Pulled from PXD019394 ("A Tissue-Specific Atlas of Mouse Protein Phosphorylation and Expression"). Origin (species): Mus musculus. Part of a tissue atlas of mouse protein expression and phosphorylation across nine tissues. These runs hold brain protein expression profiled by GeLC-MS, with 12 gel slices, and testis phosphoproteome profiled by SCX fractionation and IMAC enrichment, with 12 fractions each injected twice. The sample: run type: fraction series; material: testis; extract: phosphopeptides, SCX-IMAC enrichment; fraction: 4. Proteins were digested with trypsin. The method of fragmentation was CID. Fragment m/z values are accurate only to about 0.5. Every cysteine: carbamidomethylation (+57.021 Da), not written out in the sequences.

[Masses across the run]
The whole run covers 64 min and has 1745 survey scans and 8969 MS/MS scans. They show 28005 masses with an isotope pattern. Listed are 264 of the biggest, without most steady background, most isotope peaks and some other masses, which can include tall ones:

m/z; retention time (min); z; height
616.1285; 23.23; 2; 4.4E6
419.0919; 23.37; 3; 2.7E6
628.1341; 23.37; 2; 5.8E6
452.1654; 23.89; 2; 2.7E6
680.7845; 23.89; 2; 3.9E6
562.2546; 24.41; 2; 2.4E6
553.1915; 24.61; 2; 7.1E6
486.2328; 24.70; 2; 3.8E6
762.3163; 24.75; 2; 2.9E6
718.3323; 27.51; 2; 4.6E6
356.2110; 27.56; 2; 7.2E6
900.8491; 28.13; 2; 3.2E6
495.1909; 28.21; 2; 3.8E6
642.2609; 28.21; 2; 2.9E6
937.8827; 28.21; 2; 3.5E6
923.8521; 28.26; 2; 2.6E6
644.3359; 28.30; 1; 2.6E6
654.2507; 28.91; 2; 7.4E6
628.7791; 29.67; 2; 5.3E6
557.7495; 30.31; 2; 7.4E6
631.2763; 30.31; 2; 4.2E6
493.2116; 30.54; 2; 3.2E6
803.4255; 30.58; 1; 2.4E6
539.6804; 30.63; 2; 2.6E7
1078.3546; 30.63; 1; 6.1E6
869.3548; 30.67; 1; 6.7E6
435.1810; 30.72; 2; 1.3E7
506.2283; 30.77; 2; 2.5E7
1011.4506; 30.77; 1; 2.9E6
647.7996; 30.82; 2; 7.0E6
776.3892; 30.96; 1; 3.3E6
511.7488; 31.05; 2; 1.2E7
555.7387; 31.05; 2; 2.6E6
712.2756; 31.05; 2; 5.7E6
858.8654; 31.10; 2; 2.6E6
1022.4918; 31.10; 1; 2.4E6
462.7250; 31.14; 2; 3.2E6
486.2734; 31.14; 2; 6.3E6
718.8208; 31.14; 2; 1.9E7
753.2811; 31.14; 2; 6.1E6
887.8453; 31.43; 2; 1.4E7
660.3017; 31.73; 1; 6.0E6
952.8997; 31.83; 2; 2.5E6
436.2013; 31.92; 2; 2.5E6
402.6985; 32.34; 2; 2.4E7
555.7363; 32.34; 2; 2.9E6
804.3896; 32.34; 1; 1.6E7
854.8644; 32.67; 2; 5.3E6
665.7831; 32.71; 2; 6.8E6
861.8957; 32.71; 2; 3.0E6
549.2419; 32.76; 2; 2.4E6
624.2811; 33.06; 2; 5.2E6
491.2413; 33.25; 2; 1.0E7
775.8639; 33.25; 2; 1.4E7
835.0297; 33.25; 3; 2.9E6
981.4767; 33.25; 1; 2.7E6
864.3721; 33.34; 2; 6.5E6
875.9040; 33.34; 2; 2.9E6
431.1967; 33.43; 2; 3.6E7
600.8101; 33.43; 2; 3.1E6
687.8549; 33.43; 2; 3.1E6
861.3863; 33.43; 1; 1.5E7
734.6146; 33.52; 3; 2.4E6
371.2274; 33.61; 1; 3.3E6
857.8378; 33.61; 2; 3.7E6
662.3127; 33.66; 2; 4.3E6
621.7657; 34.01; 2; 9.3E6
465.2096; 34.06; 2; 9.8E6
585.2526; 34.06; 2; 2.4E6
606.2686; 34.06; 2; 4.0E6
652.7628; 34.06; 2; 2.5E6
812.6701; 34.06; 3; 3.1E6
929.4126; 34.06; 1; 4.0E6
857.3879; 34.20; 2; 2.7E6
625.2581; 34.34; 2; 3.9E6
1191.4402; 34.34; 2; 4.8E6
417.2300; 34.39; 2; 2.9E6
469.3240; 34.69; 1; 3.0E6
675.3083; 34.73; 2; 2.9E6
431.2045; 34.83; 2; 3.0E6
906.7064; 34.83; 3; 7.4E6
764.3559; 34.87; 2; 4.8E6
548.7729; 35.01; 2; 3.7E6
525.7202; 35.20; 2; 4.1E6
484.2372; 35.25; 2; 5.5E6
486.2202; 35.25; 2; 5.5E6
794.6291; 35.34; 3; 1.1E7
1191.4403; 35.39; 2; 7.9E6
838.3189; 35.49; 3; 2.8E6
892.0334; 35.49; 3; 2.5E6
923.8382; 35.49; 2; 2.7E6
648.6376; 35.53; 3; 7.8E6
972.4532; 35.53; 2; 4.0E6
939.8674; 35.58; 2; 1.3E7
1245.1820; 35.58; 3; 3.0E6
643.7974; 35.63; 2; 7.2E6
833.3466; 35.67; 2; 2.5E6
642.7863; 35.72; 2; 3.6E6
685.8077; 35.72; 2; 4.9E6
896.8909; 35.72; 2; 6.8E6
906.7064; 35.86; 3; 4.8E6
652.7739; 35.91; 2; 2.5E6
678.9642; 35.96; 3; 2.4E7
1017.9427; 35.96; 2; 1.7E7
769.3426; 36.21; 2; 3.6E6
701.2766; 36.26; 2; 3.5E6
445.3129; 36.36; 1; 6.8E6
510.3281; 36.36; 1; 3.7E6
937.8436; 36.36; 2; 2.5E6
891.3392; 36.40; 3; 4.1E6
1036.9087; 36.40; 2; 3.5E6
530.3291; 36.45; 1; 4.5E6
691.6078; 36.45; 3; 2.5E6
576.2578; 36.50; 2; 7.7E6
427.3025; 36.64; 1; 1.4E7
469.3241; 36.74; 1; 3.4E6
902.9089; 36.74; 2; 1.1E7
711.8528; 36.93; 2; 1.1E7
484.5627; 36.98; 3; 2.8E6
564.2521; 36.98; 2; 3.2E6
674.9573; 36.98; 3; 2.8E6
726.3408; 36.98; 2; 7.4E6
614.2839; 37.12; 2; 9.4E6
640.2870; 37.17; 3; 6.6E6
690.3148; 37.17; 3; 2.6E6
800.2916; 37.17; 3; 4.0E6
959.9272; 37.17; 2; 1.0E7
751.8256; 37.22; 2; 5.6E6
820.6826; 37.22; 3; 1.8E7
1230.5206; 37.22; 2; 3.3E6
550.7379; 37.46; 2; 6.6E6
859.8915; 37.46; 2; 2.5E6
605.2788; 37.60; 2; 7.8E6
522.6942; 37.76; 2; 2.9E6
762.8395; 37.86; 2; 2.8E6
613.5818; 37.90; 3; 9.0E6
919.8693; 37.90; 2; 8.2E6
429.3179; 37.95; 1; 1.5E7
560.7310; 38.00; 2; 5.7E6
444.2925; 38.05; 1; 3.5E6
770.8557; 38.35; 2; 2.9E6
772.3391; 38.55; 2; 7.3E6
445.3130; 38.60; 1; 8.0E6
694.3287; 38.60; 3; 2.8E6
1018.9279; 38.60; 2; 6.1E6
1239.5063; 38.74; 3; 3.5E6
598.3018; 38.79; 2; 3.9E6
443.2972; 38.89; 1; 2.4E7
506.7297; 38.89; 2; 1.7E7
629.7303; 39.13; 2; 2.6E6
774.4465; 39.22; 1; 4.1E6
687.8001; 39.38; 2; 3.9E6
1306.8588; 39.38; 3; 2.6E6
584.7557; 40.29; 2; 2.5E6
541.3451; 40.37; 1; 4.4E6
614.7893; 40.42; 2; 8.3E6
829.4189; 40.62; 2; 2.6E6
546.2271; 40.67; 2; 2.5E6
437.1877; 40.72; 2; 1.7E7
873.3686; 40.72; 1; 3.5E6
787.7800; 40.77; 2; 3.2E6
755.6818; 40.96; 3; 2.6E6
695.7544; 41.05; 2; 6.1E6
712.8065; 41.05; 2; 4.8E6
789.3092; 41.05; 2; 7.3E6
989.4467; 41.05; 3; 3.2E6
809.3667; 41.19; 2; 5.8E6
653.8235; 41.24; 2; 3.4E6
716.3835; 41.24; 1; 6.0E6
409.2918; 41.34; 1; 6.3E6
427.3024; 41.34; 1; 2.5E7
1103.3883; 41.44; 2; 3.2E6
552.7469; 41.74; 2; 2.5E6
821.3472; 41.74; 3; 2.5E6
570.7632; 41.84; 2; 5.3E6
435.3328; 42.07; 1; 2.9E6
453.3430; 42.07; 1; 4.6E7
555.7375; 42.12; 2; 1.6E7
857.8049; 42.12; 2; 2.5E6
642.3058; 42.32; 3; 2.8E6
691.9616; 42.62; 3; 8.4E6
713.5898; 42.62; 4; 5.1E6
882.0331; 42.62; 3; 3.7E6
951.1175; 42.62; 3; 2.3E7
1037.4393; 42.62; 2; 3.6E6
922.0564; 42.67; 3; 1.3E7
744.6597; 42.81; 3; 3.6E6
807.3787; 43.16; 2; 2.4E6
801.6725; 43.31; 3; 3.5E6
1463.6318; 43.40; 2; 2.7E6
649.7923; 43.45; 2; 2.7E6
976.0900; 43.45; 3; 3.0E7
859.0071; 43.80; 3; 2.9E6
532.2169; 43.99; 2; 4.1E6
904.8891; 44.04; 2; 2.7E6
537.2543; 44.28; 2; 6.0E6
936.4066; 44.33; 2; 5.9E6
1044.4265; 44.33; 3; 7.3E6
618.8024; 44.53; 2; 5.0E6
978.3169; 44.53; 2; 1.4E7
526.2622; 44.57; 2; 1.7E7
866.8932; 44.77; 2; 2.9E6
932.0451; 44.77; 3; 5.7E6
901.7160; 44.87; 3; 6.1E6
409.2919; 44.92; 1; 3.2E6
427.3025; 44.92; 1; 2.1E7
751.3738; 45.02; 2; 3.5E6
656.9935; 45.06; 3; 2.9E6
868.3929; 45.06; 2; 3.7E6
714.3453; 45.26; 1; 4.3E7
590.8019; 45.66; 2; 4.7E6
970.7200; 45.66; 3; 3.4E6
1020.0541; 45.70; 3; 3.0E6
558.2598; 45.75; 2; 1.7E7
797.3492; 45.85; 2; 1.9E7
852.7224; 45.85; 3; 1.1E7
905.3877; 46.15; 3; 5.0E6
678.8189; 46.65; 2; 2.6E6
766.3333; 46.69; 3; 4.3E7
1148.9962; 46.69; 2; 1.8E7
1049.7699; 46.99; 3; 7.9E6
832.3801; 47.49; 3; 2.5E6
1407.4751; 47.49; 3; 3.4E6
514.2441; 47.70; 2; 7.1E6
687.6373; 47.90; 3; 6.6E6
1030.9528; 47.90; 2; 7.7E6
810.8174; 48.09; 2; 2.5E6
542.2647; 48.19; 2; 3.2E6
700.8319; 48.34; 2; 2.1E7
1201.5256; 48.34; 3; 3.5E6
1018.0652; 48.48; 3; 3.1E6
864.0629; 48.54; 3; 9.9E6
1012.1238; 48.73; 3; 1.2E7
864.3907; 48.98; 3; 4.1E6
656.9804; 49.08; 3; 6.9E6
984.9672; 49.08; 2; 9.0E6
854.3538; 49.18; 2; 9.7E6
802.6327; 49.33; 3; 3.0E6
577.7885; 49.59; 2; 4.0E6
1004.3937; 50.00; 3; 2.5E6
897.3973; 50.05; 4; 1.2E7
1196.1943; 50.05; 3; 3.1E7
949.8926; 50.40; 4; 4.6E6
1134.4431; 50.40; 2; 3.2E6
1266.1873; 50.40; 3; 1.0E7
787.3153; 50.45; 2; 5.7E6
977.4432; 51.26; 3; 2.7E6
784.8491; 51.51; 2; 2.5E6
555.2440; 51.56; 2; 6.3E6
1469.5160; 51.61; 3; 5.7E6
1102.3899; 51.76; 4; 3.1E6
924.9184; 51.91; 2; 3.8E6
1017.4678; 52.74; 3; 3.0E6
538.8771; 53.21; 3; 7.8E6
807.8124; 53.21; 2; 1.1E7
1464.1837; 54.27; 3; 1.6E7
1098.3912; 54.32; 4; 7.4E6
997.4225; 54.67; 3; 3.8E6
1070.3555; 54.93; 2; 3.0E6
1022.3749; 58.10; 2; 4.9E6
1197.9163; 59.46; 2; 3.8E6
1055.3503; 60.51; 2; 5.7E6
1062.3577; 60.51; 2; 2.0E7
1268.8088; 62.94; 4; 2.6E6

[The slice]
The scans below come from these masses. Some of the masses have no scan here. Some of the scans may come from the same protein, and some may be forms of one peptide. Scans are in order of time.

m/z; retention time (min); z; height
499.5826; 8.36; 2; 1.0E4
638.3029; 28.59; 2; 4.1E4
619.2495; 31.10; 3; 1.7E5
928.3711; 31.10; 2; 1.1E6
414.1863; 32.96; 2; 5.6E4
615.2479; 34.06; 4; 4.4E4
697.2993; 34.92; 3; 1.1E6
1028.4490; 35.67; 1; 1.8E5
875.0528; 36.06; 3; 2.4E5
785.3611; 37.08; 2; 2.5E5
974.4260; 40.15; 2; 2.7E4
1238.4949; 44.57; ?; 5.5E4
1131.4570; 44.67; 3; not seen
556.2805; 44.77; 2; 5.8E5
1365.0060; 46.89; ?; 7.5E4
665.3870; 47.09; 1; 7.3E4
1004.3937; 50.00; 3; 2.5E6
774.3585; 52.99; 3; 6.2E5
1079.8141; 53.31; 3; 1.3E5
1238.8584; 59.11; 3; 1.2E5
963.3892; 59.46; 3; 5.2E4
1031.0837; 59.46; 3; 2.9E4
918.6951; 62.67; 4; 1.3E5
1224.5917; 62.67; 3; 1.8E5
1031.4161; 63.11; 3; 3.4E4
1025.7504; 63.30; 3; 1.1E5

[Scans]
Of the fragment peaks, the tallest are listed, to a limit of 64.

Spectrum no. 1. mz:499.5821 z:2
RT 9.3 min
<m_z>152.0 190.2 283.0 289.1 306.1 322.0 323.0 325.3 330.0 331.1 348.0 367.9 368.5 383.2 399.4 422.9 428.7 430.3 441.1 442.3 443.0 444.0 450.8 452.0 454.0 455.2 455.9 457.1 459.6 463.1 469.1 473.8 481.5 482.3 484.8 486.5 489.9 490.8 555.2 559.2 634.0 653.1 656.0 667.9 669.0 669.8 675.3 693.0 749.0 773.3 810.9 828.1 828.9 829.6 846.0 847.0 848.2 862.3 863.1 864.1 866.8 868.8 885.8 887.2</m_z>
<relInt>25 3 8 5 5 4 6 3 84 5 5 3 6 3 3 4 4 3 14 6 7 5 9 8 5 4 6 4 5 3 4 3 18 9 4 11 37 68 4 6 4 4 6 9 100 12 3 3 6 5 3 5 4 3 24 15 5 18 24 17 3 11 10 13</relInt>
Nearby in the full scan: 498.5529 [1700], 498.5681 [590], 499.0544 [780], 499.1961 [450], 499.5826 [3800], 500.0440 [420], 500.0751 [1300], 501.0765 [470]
First choice: unknown

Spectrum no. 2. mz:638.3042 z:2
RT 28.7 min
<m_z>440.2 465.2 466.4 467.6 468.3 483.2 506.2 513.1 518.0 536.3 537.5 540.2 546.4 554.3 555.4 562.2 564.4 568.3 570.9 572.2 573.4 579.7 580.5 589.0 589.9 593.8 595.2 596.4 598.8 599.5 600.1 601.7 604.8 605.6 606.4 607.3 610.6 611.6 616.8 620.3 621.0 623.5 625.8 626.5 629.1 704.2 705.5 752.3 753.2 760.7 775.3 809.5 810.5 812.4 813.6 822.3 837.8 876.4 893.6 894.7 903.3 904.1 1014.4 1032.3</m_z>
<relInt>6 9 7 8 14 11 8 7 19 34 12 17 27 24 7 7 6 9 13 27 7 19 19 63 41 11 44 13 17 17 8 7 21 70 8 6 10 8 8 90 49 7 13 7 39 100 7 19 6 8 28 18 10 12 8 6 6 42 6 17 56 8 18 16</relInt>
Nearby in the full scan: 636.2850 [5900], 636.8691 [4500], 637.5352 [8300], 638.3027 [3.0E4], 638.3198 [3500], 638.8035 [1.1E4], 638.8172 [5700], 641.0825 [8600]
First choice: EAAQTAPS[Phospho]PVPK
Probability correct: 90%
Next best: none
Peaks accounted for: 440.2: y4, 483.2: b5-H2O, 554.3: b6-H2O, 555.4: b6-H2O 13C, 572.2: b6, 573.4: b6 13C, 589.0: prec-H3PO4 2+, 629.1: prec-H2O 2+, 704.2: y6, 775.3: y7, 876.4: y8, 1014.4: b10-H2O, 1032.3: b10

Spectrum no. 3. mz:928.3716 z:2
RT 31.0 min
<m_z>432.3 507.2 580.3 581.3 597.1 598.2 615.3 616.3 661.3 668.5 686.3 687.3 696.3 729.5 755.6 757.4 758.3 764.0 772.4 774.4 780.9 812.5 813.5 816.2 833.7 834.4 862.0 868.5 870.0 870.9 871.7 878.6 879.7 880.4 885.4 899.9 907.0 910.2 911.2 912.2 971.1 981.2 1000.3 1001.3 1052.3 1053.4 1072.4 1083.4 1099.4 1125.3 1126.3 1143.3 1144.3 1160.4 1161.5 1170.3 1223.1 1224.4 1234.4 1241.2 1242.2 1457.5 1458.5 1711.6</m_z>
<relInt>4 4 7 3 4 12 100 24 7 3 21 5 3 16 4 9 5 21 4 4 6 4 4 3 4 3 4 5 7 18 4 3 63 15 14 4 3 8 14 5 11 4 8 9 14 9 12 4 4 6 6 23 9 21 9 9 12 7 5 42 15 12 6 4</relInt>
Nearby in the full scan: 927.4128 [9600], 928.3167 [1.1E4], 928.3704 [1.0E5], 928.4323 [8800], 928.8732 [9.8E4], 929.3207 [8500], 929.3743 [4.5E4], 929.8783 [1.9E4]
First choice: ACS[Phospho]PSLCDQAAPQENK
Probability correct: 98%
Next best: none
Peaks accounted for: 597.1: y5-H2O, 598.2: b6-H3PO4 or y5-NH3, 615.3: y5, 616.3: y5 13C, 686.3: y6, 687.3: y6 13C, 696.3: b6, 729.5: y13 2+, 757.4: y7, 764.0: y14-H3PO4 2+, 879.7: prec-H3PO4 2+, 885.4: y8, 971.1: b8, 1000.3: y9, 1001.3: b9-H3PO4, 1072.4: b10-H3PO4, 1099.4: b9, 1143.3: b11-H3PO4 or y10-NH3, 1160.4: y10, 1161.5: y10 13C, 1170.3: b10, 1224.4: b11-NH3, 1241.2: b11, 1242.2: b11 13C, 1457.5: y13, 1458.5: y13 13C

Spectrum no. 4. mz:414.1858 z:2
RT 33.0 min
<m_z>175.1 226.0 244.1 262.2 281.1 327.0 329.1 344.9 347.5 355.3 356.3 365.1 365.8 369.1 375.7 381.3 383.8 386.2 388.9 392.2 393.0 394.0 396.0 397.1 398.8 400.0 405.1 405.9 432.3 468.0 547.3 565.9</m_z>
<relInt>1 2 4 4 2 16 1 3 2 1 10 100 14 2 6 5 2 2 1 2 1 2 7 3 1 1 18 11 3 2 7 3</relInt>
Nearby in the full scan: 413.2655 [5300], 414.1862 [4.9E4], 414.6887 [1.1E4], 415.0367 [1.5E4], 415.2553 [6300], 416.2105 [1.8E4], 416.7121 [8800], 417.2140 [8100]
First choice: S[Phospho]LDGLSR
Probability correct: 95%
Next best: none
Peaks accounted for: 244.1: y2-H2O, 262.2: y2, 355.3: b4-H3PO4, 365.1: prec-H3PO4 2+, 396.0: b3, 405.1: prec-H2O 2+, 432.3: y4, 547.3: y5

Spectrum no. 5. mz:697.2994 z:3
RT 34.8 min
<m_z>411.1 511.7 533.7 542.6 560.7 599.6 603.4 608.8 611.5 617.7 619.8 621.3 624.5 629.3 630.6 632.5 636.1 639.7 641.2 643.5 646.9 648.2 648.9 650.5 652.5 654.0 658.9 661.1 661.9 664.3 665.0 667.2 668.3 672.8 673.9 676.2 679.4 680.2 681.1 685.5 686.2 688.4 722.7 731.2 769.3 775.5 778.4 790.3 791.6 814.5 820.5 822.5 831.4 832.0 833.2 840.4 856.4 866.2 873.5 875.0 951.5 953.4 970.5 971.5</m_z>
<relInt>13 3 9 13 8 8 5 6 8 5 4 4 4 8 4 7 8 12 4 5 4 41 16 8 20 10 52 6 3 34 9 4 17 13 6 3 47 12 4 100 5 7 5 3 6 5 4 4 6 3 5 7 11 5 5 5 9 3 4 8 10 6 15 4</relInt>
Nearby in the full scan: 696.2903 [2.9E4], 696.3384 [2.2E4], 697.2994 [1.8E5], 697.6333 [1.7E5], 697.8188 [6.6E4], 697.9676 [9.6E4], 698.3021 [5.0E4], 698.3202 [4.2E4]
First choice: STPS[Phospho]HGSVSSLNSTGSLS[Phospho]PK
Probability correct: 30%
Next best: ST[Phospho]PSHGSVSSLNSTGSLS[Phospho]PK - 25%; S[Phospho]TPSHGSVSSLNSTGSLS[Phospho]PK - 25%; STPSHGS[Phospho]VSSLNSTGSLS[Phospho]PK - 10%
Fragments explained for the first candidate: 411.1: y3, 511.7: b11-H3PO4 2+, 542.6: y10 2+, 560.7: b11 2+, 652.5: b13-H2O 2+, 664.3: prec-H3PO4 3+, 668.3: y6, 769.3: y7, 791.6: b17-H3PO4 2+, 822.5: b9-H3PO4, 831.4: b17-H2O 2+, 833.2: b8, 856.4: y8, 875.0: b18-H3PO4 2+, 951.5: y18 2+, 970.5: y9, 971.5: y9 13C

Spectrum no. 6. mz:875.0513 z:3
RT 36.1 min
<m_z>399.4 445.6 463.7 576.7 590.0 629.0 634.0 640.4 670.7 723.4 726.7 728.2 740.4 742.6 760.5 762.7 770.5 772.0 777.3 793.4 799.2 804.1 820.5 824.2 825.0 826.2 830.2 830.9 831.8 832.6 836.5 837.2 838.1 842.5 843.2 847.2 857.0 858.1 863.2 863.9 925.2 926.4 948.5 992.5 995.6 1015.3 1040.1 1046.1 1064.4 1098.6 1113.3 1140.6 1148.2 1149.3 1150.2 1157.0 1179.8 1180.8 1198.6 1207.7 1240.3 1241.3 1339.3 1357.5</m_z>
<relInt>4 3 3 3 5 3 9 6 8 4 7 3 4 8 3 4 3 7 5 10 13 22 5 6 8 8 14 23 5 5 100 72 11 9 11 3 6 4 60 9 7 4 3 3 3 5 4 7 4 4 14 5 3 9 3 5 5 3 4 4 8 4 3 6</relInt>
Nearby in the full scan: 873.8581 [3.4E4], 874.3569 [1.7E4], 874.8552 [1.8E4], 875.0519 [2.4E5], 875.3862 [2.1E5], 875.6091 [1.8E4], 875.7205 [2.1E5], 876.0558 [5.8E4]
First choice: LPTSPSGSEDLSSVSSS[Phospho]PTSS[Phospho]PKTK
Probability correct: 30%
Next best: LPTSPSGSEDLSSVSS[Phospho]SPTSS[Phospho]PKTK - 10%; LPTSPSGSEDLSSVS[Phospho]SSPTSS[Phospho]PKTK - 10%; LPTSPSGSEDLSSVSSS[Phospho]PTS[Phospho]SPKTK - 5%
Fragments explained for the first candidate: 634.0: y11 2+, 742.6: y21 3+, 770.5: y14 2+, 799.2: y23-H2O 3+, 837.2: y24 3+, 842.5: prec-H3PO4 3+, 1113.3: y21 2+, 1357.5: b14

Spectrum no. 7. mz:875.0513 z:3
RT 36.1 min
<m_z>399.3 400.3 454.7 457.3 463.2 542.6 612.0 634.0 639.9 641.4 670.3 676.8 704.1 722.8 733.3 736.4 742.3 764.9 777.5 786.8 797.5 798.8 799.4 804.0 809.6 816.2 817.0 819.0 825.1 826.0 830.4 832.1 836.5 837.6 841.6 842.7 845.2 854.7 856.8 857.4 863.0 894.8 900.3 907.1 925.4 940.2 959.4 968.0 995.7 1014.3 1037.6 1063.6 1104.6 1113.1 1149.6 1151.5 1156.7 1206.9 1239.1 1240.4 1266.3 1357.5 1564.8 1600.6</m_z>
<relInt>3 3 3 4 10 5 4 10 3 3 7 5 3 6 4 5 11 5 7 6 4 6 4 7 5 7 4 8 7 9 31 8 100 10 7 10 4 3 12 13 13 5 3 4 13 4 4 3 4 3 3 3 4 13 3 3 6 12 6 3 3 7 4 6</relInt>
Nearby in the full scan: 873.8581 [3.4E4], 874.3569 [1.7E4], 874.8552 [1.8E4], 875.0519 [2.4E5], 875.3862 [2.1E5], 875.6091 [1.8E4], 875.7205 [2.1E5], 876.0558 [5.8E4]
First choice: LPTSPSGSEDLSSVSSS[Phospho]PTSS[Phospho]PKTK
Probability correct: 30%
Next best: LPTSPSGSEDLSSVS[Phospho]SSPTSS[Phospho]PKTK - 5%; LPTSPSGSEDLSSVSSS[Phospho]PTS[Phospho]SPKTK - 5%; LPTSPSGSEDLSSVSS[Phospho]SPTSS[Phospho]PKTK - 5%
Fragments explained for the first candidate: 399.3: b4, 463.2: y8 2+, 634.0: y11 2+, 842.7: prec-H3PO4 3+, 925.4: y8, 1113.1: y21 2+, 1156.7: y22 2+, 1206.9: y23 2+ or y24-H3PO4 2+, 1239.1: b24 2+

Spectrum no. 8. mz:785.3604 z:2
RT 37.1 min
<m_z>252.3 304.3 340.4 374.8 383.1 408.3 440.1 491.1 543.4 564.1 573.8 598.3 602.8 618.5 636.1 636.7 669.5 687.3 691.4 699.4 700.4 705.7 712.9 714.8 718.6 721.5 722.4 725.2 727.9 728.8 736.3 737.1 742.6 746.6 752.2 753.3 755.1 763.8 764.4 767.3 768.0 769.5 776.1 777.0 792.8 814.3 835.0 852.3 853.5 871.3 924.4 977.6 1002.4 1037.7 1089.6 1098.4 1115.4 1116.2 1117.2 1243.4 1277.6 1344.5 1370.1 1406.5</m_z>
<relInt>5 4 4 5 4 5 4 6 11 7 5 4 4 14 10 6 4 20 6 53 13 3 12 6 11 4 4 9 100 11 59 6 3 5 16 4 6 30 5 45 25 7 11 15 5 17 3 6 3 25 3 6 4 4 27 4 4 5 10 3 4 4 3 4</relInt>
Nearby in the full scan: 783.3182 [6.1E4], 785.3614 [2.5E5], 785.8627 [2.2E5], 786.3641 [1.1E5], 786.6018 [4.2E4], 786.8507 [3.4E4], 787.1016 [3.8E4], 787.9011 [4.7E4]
First choice: ISS[Phospho]ISSTDPGQLER
Probability correct: 70%
Next best: IS[Phospho]SISSTDPGQLER - 20%
Fragments explained for the first candidate: 304.3: y2, 383.1: b4-H3PO4, 699.4: y6, 700.4: y6 13C, 736.3: prec-H3PO4 2+, 776.1: prec-H2O 2+, 814.3: y7, 871.3: b8, 1002.4: y9, 1089.6: y10

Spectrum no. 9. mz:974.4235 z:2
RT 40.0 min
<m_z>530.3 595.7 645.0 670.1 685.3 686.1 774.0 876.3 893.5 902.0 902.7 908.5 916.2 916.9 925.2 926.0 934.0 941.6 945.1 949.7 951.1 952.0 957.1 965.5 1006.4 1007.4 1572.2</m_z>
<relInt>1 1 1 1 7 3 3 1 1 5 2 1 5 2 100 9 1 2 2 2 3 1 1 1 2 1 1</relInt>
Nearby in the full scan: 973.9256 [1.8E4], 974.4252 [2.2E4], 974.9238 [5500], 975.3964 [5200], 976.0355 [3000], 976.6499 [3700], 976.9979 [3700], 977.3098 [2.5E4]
First choice: T[Phospho]QRINGEKS[Phospho]EGAAAAER
Probability correct: 40%
Next best: none
Peaks accounted for: 685.3: y13 2+, 925.2: prec-H3PO4 2+

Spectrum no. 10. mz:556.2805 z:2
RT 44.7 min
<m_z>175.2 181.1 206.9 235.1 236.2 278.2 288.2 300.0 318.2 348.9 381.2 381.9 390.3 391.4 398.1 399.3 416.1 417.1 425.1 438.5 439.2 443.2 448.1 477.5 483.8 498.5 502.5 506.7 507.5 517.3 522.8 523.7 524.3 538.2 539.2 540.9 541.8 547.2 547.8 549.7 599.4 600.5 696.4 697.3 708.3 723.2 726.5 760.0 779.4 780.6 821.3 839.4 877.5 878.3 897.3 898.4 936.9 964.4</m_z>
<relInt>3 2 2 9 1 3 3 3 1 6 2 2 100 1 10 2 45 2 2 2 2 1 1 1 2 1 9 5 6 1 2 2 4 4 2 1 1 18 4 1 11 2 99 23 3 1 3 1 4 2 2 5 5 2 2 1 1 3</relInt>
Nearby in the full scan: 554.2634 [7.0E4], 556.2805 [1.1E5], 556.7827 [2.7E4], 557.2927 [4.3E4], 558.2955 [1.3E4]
First choice: FST[Phospho]PPTILR
Probability correct: 99%
Next best: none
Peaks accounted for: 175.2: y1, 235.1: b2, 288.2: y2, 318.2: b3-H3PO4, 348.9: y6 2+, 390.3: y7-H3PO4 2+, 398.1: b3-H2O, 416.1: b3, 417.1: b3 13C, 502.5: y4, 547.2: prec-H2O 2+, 599.4: y5, 600.5: y5 13C, 696.4: y6, 697.3: y6 13C, 726.5: b7-H3PO4, 779.4: y7-H3PO4, 839.4: b8-H3PO4, 877.5: y7, 878.3: y7 13C, 964.4: y8

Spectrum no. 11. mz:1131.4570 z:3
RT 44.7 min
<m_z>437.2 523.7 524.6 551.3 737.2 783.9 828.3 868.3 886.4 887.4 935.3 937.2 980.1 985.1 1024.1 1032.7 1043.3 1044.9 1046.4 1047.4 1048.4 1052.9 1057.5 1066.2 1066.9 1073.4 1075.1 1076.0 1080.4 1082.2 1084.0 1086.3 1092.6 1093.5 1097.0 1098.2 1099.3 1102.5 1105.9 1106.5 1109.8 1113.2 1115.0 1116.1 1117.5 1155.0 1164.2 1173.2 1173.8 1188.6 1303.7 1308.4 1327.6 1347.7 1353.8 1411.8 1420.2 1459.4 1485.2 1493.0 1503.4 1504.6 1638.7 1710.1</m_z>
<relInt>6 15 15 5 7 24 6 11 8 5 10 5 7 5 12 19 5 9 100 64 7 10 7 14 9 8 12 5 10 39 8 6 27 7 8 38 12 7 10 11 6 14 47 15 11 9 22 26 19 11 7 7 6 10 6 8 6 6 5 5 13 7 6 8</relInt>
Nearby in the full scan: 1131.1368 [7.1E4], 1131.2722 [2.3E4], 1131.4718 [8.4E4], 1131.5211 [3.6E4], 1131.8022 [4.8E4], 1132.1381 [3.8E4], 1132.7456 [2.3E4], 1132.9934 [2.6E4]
First choice: MESGYES[Phospho]SERNSSS[Phospho]PVSLDAAPPDSVNVYR via the M+2 peak
Probability correct: 10%
Next best: MESGYESS[Phospho]ERNSSS[Phospho]PVSLDAAPPDSVNVYR via the M+2 peak - 10%; MESGYES[Phospho]S[Phospho]ERNSSSPVSLDAAPPDSVNVYR via the M+2 peak - 10%; MES[Phospho]GYES[Phospho]SERNSSSPVSLDAAPPDSVNVYR via the M+2 peak - 5%
Fragments explained for the first candidate: 437.2: y3, 523.7: y9 2+, 551.3: y4, 737.2: y6, 935.3: b16-H2O 2+, 1044.9: b18 2+, 1046.4: y9, 1047.4: y9 13C, 1052.9: b19-H3PO4 2+, 1080.4: b9, 1098.2: prec-H3PO4 3+, 1117.5: y10, 1173.2: b21 2+, 1188.6: y11, 1303.7: y12, 1327.6: b24 2+, 1347.7: y24 2+

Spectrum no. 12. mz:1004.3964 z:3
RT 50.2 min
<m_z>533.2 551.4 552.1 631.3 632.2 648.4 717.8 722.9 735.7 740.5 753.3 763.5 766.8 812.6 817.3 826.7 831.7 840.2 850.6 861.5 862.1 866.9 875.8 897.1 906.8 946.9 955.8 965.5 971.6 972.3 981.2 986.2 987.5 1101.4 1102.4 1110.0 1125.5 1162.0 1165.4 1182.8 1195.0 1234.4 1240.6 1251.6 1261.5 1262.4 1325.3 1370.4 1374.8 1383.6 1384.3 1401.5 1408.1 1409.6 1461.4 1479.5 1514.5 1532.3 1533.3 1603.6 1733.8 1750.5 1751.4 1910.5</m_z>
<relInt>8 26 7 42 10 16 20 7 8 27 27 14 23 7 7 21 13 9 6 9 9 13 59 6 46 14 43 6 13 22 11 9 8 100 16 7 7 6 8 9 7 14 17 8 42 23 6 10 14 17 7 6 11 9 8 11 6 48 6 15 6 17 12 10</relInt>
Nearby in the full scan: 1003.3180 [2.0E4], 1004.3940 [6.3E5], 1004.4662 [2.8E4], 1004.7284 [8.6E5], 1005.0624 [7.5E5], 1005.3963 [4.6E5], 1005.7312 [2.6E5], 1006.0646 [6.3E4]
First choice: ATDS[Phospho]HSDS[Phospho]EEELAAFCPQLDDSTVAR
Probability correct: 25%
Next best: ATDS[Phospho]HS[Phospho]DSEEELAAFCPQLDDSTVAR - 20%; ATDSHS[Phospho]DS[Phospho]EEELAAFCPQLDDSTVAR - 20%; AT[Phospho]DSHSDS[Phospho]EEELAAFCPQLDDSTVAR - 15%
Fragments explained for the first candidate: 533.2: y5, 551.4: y10 2+, 631.3: y11 2+ or y6-NH3, 648.4: y6, 717.8: b13-H3PO4 2+, 740.5: y13 2+, 753.3: b14-H3PO4 2+, 763.5: y7, 766.8: b13 2+ or y14-H2O 2+, 826.7: b15-H3PO4 2+, 866.9: b15-H2O 2+, 875.8: b15 2+, 897.1: y16 2+, 906.8: b16-H3PO4 2+, 946.9: b16-H2O 2+ or y24 3+, 955.8: b16 2+, 987.5: y9-NH3, 1101.4: y10, 1102.4: y10 13C, 1162.0: y21-H3PO4 2+, 1182.8: b20 2+, 1234.4: b22-H3PO4 2+, 1261.5: y11, 1262.4: y11 13C, 1370.4: b25-H3PO4 2+, 1374.8: b24-H2O 2+ or b24-NH3 2+, 1383.6: b24 2+, 1461.4: b12, 1479.5: y13, 1514.5: b13-H2O, 1532.3: b13, 1533.3: b13 13C, 1603.6: b14, 1750.5: b15, 1751.4: b15 13C, 1910.5: b16

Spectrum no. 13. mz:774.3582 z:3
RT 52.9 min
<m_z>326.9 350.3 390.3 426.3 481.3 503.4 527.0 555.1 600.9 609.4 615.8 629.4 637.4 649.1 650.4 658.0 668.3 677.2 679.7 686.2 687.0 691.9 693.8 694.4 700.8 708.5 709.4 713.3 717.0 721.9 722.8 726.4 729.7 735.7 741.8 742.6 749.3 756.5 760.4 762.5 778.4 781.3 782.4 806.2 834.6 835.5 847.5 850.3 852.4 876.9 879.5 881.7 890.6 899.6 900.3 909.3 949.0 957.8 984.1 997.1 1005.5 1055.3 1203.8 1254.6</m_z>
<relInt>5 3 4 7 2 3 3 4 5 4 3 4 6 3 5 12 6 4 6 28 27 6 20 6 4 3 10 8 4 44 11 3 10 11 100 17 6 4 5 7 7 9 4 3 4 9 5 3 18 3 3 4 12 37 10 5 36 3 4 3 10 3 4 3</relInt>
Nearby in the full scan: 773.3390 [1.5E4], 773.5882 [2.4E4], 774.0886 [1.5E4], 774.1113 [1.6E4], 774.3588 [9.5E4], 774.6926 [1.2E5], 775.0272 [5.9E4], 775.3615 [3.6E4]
First choice: S[Phospho]GSIVELLAGGGSSCS[Phospho]PVLSRK
Probability correct: 40%
Next best: SGS[Phospho]IVELLAGGGSSCS[Phospho]PVLSRK - 25%; S[Phospho]GSIVELLAGGGSS[Phospho]CSPVLSRK - 10%; S[Phospho]GSIVELLAGGGS[Phospho]SCSPVLSRK - 10%
Fragments explained for the first candidate: 390.3: y3, 426.3: b5-H3PO4, 503.4: y4, 629.4: y11 2+, 637.4: y13-H3PO4 2+, 658.0: y12 2+, 668.3: b7-H3PO4, 686.2: y13 2+ or y21-H3PO4 3+, 693.8: y20-H2O 3+, 721.9: y14 2+, 729.7: y15-H3PO4 2+, 741.8: prec-H3PO4 3+, 778.4: y15 2+, 781.3: b8-H3PO4, 782.4: b8-H3PO4 13C, 852.4: b9-H3PO4, 879.5: b8, 890.6: y17-H2O 2+, 899.6: y17 2+, 900.3: y18-H3PO4 2+, 949.0: y18 2+, 1005.5: y19 2+

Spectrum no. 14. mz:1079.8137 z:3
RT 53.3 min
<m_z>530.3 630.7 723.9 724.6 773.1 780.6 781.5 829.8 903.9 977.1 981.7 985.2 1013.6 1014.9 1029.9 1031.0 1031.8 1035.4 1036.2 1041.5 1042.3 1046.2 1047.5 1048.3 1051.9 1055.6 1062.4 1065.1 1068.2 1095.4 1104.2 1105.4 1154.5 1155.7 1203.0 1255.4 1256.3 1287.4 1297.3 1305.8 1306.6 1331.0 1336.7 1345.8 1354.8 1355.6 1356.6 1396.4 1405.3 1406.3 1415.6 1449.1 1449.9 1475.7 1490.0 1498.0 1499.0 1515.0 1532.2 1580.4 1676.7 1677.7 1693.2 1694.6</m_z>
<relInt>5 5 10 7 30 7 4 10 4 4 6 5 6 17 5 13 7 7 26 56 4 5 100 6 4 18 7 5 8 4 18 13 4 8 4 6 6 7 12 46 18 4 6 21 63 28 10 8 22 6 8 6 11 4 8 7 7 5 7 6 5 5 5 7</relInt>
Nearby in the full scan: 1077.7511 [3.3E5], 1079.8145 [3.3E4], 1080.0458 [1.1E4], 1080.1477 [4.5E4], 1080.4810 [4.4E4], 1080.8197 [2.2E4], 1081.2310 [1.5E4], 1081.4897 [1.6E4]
First choice: NQGETPTSDTPGTFFLPAS[Phospho]LSANNT[Phospho]PTRR
Probability correct: 25%
Next best: NQGETPTSDTPGTFFLPASLS[Phospho]ANNT[Phospho]PTRR - 25%; NQGETPTSDTPGTFFLPAS[Phospho]LS[Phospho]ANNTPTRR - 15%; NQGETPTSDTPGTFFLPASLSANNT[Phospho]PT[Phospho]RR - 10%
Fragments explained for the first candidate: 530.3: b5, 723.9: y13-H3PO4 2+, 773.1: y13 2+, 780.6: y14-H3PO4 2+, 829.8: y14 2+, 1014.9: b19 2+, 1047.5: prec-H3PO4 3+, 1055.6: y18 2+, 1062.4: b20-H2O 2+, 1104.2: y19 2+, 1154.5: y20 2+, 1297.3: y23-H2O 2+, 1305.8: y24-H3PO4 2+ or y23 2+, 1354.8: y24 2+ or b26-H3PO4 2+, 1405.3: y25 2+ or b27-H3PO4 2+, 1415.6: b14-H2O, 1449.1: y27-H3PO4 2+, 1532.2: b28 2+

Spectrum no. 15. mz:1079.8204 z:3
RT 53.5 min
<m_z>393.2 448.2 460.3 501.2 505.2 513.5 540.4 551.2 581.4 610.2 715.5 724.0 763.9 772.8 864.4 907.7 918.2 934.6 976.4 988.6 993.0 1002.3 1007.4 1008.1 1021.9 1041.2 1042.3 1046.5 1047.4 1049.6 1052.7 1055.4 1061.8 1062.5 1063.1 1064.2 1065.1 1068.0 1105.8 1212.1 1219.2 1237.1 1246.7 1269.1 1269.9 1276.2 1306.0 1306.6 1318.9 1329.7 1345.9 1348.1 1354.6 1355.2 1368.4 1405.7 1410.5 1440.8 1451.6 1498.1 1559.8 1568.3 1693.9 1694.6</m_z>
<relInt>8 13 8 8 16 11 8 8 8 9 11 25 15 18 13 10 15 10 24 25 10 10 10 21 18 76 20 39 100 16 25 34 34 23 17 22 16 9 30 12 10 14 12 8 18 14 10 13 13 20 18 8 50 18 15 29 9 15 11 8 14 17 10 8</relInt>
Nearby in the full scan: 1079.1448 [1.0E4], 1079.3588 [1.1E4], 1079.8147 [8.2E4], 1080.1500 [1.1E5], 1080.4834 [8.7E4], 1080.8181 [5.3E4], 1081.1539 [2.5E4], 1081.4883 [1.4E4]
First choice: NQGETPTSDTPGTFFLPAS[Phospho]LSANNT[Phospho]PTRR
Probability correct: 30%
Next best: NQGETPTSDTPGTFFLPASLS[Phospho]ANNT[Phospho]PTRR - 25%; NQGETPTSDTPGTFFLPASLSANNT[Phospho]PT[Phospho]RR - 10%; NQGETPTSDTPGTFFLPAS[Phospho]LS[Phospho]ANNTPTRR - 10%
Fragments explained for the first candidate: 505.2: y8 2+, 610.2: b6-NH3, 772.8: y13 2+, 976.4: y16 2+, 1047.4: prec-H3PO4 3+, 1055.4: y18 2+, 1062.5: b20-H2O 2+, 1105.8: y20-H3PO4 2+ or b21-H2O 2+, 1212.1: y21 2+, 1246.7: y22-H2O 2+, 1354.6: y24 2+ or b26-H3PO4 2+, 1498.1: y27 2+, 1559.8: y14-H3PO4, 1693.9: b16

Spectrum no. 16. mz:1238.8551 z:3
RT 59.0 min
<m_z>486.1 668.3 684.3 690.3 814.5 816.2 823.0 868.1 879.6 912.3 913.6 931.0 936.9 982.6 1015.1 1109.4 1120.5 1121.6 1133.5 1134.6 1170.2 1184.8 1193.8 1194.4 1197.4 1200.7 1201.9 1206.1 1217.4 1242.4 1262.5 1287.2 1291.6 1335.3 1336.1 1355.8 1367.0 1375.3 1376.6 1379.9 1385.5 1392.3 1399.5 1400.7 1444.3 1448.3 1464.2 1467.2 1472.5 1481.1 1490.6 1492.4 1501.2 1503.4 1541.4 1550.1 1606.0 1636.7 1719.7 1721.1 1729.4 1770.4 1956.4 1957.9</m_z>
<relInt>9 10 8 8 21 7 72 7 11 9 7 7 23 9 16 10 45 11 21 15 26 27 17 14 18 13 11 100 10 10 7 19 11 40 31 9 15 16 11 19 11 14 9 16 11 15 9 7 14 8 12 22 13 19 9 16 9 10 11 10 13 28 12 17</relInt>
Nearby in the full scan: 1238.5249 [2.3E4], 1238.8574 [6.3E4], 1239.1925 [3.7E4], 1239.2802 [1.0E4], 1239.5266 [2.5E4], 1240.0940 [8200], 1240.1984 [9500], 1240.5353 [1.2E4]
First choice: AWLDEDSN[Deamidated]LS[Phospho]PS[Phospho]PLRDLPGDLEGQEEEEEQR
Probability correct: 60%
Next best: AWLDEDSNLS[Phospho]PS[Phospho]PLRDLPGDLEGQEEEEEQR via the M+1 peak - 25%
Fragments explained for the first candidate: 486.1: b4, 690.3: y5, 823.0: y14 2+, 879.6: y15 2+, 936.9: y16 2+, 1015.1: y17 2+, 1120.5: y19 2+, 1133.5: y9, 1134.6: y9 13C, 1206.1: prec-H3PO4 3+, 1262.5: y10, 1291.6: b22 2+ or b11-H2O, 1335.3: b24-H3PO4 2+, 1375.3: b24-H2O 2+ or y11, 1392.3: y23 2+, 1400.7: y24-H3PO4 2+, 1444.3: y25-H3PO4 2+, 1464.2: b26-H3PO4 2+, 1490.6: y12, 1729.4: y29 2+, 1957.9: b16

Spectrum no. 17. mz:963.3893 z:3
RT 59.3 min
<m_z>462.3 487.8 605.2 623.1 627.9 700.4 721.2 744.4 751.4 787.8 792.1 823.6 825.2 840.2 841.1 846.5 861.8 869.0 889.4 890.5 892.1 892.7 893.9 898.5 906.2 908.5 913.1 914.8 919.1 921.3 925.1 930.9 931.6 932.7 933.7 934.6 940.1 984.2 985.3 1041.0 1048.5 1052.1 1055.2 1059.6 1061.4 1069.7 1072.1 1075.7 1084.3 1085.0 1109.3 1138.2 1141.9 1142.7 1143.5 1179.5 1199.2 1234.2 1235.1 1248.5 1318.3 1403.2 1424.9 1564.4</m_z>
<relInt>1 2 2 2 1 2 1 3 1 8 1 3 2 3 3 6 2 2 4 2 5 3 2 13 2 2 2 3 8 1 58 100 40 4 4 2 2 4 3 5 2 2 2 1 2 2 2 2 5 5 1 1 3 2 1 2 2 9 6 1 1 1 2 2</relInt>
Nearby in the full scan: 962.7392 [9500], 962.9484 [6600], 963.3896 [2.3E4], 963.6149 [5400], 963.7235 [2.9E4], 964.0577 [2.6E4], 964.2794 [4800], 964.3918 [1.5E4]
First choice: S[Phospho]SS[Phospho]PSDSDTSGFSSGSDHLSDLISSLR
Probability correct: 45%
Next best: SS[Phospho]S[Phospho]PSDSDTSGFSSGSDHLSDLISSLR - 35%; S[Phospho]S[Phospho]SPSDSDTSGFSSGSDHLSDLISSLR - 10%; SSS[Phospho]PS[Phospho]DSDTSGFSSGSDHLSDLISSLR - 5%
Fragments explained for the first candidate: 700.4: y13 2+, 787.8: y15 2+, 825.2: b8-H3PO4, 889.4: y17 2+, 930.9: prec-H3PO4 3+, 1041.0: y20 2+, 1052.1: b21-H3PO4 2+, 1075.7: y21-H2O 2+, 1141.9: y22 2+, 1234.2: y24 2+

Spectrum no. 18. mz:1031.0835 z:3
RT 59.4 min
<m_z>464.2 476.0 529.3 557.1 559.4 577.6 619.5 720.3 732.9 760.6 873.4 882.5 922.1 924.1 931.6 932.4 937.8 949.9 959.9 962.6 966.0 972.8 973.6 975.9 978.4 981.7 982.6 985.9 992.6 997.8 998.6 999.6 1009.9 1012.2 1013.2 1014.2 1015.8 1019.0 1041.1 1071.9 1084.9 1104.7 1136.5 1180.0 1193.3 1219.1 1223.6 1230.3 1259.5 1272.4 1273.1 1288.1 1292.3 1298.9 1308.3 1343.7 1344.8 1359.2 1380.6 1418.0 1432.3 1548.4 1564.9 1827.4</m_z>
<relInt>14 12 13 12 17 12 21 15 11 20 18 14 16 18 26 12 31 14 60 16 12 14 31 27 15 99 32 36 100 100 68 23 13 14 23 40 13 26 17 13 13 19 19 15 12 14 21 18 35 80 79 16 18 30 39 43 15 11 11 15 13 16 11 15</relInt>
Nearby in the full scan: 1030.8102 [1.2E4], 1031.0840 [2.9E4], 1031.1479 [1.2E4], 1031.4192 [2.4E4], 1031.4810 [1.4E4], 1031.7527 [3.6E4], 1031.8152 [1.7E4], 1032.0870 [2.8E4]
First choice: MLHS[Phospho]PSS[Phospho]PSEHGLDLLDTTELNM[Oxidation]EDF
Probability correct: 40%
Next best: MLHS[Phospho]PSSPS[Phospho]EHGLDLLDTTELNM[Oxidation]EDF - 25%; MLHSPSS[Phospho]PS[Phospho]EHGLDLLDTTELNM[Oxidation]EDF - 5%; MLHSPS[Phospho]S[Phospho]PSEHGLDLLDTTELNM[Oxidation]EDF - 5%
Fragments explained for the first candidate: 557.1: y4, 882.5: b16-H3PO4 2+ or b7-H2O, 937.8: b24 3+, 949.9: y24 3+, 1014.2: y8, 1041.1: b19-H3PO4 2+, 1180.0: y20 2+, 1219.1: b22-H3PO4 2+, 1272.4: y22 2+, 1343.7: y11, 1344.8: y11 13C

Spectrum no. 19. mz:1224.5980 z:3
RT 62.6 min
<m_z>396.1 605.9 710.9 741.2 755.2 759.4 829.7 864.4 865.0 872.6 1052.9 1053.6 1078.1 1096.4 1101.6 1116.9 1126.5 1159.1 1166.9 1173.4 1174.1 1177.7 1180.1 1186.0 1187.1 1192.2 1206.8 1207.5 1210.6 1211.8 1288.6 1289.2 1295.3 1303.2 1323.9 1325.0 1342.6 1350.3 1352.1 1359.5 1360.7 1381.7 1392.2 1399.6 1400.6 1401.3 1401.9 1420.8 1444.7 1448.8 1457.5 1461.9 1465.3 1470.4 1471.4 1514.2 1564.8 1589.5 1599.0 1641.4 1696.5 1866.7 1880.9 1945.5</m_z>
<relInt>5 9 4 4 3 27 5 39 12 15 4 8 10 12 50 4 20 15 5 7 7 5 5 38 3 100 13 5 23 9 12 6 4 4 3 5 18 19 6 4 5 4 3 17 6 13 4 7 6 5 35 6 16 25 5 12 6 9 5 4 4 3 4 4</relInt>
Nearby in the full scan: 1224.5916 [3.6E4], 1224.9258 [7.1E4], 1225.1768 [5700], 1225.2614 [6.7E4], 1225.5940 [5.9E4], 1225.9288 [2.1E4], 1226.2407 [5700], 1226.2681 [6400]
First choice: SGSCSS[Phospho]PQPKPNYPPLS[Phospho]PPLPLPQLLPSVTEAR
Probability correct: 35%
Next best: SGS[Phospho]CSSPQPKPNYPPLS[Phospho]PPLPLPQLLPSVTEAR - 20%; S[Phospho]GSCSSPQPKPNYPPLS[Phospho]PPLPLPQLLPSVTEAR - 20%; SGSCS[Phospho]SPQPKPNYPPLS[Phospho]PPLPLPQLLPSVTEAR - 15%
Fragments explained for the first candidate: 710.9: y13 2+, 759.4: y7, 864.4: y16 2+, 872.6: y8, 1096.4: b10, 1101.6: y20 2+, 1126.5: b20 2+ or b21-H3PO4 2+, 1174.1: y21-H2O 2+, 1192.2: prec-H3PO4 3+, 1210.6: y11, 1288.6: y23 2+, 1295.3: b24-H3PO4 2+, 1323.9: y12, 1401.3: y25 2+, 1420.8: y13, 1457.5: b26 2+, 1465.3: y26 2+, 1514.2: y27 2+

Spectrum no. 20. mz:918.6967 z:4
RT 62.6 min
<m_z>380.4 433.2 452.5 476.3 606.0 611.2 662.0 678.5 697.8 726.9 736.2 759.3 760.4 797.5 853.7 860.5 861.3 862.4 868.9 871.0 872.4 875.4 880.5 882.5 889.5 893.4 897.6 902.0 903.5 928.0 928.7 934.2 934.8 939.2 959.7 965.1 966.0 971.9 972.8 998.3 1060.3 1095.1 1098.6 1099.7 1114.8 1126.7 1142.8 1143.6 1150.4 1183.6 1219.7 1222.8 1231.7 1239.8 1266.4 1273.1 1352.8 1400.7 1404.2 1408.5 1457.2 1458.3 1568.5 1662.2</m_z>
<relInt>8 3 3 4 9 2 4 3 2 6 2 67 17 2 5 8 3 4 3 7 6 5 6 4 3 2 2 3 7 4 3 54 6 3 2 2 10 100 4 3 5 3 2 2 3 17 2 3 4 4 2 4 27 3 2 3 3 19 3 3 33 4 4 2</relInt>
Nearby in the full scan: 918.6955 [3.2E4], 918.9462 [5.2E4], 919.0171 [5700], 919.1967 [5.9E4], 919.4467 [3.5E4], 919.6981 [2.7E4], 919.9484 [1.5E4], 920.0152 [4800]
First choice: SGSCSS[Phospho]PQPKPNYPPLS[Phospho]PPLPLPQLLPSVTEAR
Probability correct: 40%
Next best: SGS[Phospho]CSSPQPKPNYPPLS[Phospho]PPLPLPQLLPSVTEAR - 10%; SGSCS[Phospho]SPQPKPNYPPLS[Phospho]PPLPLPQLLPSVTEAR - 10%; S[Phospho]GSCSSPQPKPNYPPLS[Phospho]PPLPLPQLLPSVTEAR - 10%
Fragments explained for the first candidate: 380.4: y7 2+, 476.3: y4, 606.0: y11 2+, 759.3: y7, 760.4: y7 13C, 872.4: y8, 889.5: b16 2+, 998.3: b10-H3PO4, 1126.7: b20 2+, 1239.8: y23-H3PO4 2+, 1400.7: b25 2+, 1408.5: b26-H3PO4 2+, 1457.2: b26 2+

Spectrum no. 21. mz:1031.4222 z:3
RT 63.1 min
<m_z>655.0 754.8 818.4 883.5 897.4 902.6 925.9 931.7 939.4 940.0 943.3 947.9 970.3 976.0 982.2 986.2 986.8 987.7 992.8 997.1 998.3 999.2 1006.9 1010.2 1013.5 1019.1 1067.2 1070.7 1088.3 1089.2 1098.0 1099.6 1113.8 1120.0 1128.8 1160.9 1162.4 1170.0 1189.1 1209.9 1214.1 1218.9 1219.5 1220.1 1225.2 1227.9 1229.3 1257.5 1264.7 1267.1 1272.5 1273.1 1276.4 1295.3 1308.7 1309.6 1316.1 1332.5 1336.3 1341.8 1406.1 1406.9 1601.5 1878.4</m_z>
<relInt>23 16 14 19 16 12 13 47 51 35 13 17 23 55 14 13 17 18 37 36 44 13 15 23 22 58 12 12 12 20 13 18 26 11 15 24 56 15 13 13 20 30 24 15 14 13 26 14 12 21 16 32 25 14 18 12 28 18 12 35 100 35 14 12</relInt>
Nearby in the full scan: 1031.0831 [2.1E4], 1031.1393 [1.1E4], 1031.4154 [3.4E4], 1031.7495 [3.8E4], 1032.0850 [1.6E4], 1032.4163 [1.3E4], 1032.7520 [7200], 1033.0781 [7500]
First choice: M[Oxidation]LHS[Phospho]PSS[Phospho]PSEHGLDLLDTTELNMEDF via the M+1 peak
Probability correct: 55%
Next best: M[Oxidation]LHS[Phospho]PS[Phospho]SPSEHGLDLLDTTELNMEDF via the M+1 peak - 15%; M[Oxidation]LHSPS[Phospho]S[Phospho]PSEHGLDLLDTTELNMEDF via the M+1 peak - 10%
Fragments explained for the first candidate: 655.0: y5, 897.4: y7, 931.7: y16 2+, 939.4: b16 2+, 947.9: b17-H3PO4 2+, 982.2: y25 3+, 997.1: b17 2+, 1088.3: y19 2+, 1098.0: b19 2+, 1099.6: y9, 1162.4: b20 2+, 1170.0: b21-H3PO4 2+, 1209.9: b21-H2O 2+, 1214.1: y10, 1218.9: b21 2+, 1229.3: b10, 1267.1: b22-H2O 2+, 1276.4: b22 2+, 1332.5: b23-H2O 2+, 1341.8: b23 2+, 1406.1: b24 2+

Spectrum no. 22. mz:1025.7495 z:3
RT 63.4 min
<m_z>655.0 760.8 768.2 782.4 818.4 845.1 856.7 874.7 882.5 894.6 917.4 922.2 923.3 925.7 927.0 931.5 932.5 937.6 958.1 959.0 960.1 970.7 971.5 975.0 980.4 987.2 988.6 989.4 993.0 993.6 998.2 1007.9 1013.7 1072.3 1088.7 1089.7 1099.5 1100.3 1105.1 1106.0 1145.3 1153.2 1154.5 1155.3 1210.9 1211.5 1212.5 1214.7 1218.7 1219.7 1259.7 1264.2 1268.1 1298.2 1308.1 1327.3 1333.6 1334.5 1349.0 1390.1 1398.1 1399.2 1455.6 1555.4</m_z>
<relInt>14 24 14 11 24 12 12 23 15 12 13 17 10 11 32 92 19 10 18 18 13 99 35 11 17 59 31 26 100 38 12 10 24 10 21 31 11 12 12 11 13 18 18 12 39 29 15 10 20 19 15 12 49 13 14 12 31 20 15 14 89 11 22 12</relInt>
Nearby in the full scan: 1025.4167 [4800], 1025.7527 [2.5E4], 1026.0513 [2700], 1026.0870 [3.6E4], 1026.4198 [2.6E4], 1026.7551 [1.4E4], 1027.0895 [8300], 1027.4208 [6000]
First choice: MLHS[Phospho]PSS[Phospho]PSEHGLDLLDTTELNMEDF
Probability correct: 50%
Next best: MLHS[Phospho]PS[Phospho]SPSEHGLDLLDTTELNMEDF - 10%; MLHSPS[Phospho]S[Phospho]PSEHGLDLLDTTELNMEDF - 10%; MLHS[Phospho]PSSPS[Phospho]EHGLDLLDTTELNMEDF - 10%
Fragments explained for the first candidate: 760.8: b13 2+, 768.2: y6, 818.4: b14 2+, 874.7: b15 2+, 931.5: b16 2+, 970.7: b25 3+, 993.0: prec-H3PO4 3+, 1088.7: y19 2+, 1089.7: b19 2+, 1099.5: y9, 1154.5: b20 2+, 1210.9: b21 2+, 1214.7: y10, 1264.2: y22 2+, 1268.1: b22 2+, 1333.6: b23 2+, 1398.1: b24 2+, 1455.6: b25 2+

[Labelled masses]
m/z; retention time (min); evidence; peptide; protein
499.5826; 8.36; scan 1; not assigned; -
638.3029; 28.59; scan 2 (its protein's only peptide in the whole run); EAAQTAPS[Phospho]PVPK; Ccnd3 (rests on one peptide)
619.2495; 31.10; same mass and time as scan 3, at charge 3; ACS[Phospho]PSLCDQAAPQENK; Akap11
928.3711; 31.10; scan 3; ACS[Phospho]PSLCDQAAPQENK; Akap11
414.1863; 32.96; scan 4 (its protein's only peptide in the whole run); S[Phospho]LDGLSR; Birc6 (rests on one peptide)
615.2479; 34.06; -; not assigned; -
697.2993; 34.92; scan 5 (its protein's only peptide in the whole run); STPS[Phospho]HGSVSSLNSTGSLS[Phospho]PK (site uncertain); Eps15l1 (rests on one peptide)
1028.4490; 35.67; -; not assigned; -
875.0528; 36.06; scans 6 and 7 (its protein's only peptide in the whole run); LPTSPSGSEDLSSVSSS[Phospho]PTSS[Phospho]PKTK (only a guess); Kansl3, if the peptide is right (rests on one peptide)
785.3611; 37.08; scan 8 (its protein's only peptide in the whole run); ISS[Phospho]ISSTDPGQLER (site uncertain); RIKEN cDNA A930007A09 gene (A0A668KM50) (rests on one peptide)
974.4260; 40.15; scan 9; T[Phospho]QRINGEKS[Phospho]EGAAAAER (only a guess); Usp8, if the peptide is right
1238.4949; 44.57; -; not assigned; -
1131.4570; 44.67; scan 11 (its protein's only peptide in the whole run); MESGYES[Phospho]SERNSSS[Phospho]PVSLDAAPPDSVNVYR via the M+2 peak (only a guess); Usp54, if the peptide is right (rests on one peptide)
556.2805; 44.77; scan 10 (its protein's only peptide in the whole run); FST[Phospho]PPTILR; Mybl1 (rests on one peptide)
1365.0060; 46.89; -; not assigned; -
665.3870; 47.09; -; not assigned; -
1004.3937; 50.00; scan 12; ATDS[Phospho]HSDS[Phospho]EEELAAFCPQLDDSTVAR (only a guess); Retreg3, if the peptide is right
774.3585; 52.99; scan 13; S[Phospho]GSIVELLAGGGSSCS[Phospho]PVLSRK (site uncertain); Htt
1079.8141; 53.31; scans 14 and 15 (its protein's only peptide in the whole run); NQGETPTSDTPGTFFLPAS[Phospho]LSANNT[Phospho]PTRR (only a guess); Cdc23, if the peptide is right (rests on one peptide)
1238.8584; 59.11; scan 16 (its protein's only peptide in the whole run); AWLDEDSN[Deamidated]LS[Phospho]PS[Phospho]PLRDLPGDLEGQEEEEEQR (uncertain); Ino80b (rests on one peptide)
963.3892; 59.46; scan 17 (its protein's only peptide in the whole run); S[Phospho]SS[Phospho]PSDSDTSGFSSGSDHLSDLISSLR (site uncertain); Cpeb1 (rests on one peptide)
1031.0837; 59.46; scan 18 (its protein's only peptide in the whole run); MLHS[Phospho]PSS[Phospho]PSEHGLDLLDTTELNM[Oxidation]EDF (only a guess); Stag3, if the peptide is right (rests on one peptide)
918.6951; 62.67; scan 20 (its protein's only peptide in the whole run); SGSCSS[Phospho]PQPKPNYPPLS[Phospho]PPLPLPQLLPSVTEAR (only a guess); N4bp1, if the peptide is right (rests on one peptide)
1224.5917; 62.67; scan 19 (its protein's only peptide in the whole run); SGSCSS[Phospho]PQPKPNYPPLS[Phospho]PPLPLPQLLPSVTEAR (site uncertain); N4bp1 (rests on one peptide)
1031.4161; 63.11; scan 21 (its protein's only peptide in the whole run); M[Oxidation]LHS[Phospho]PSS[Phospho]PSEHGLDLLDTTELNMEDF via the M+1 peak (site uncertain); Stag3 (rests on one peptide)
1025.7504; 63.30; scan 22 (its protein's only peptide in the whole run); MLHS[Phospho]PSS[Phospho]PSEHGLDLLDTTELNMEDF (site uncertain); Stag3 (rests on one peptide)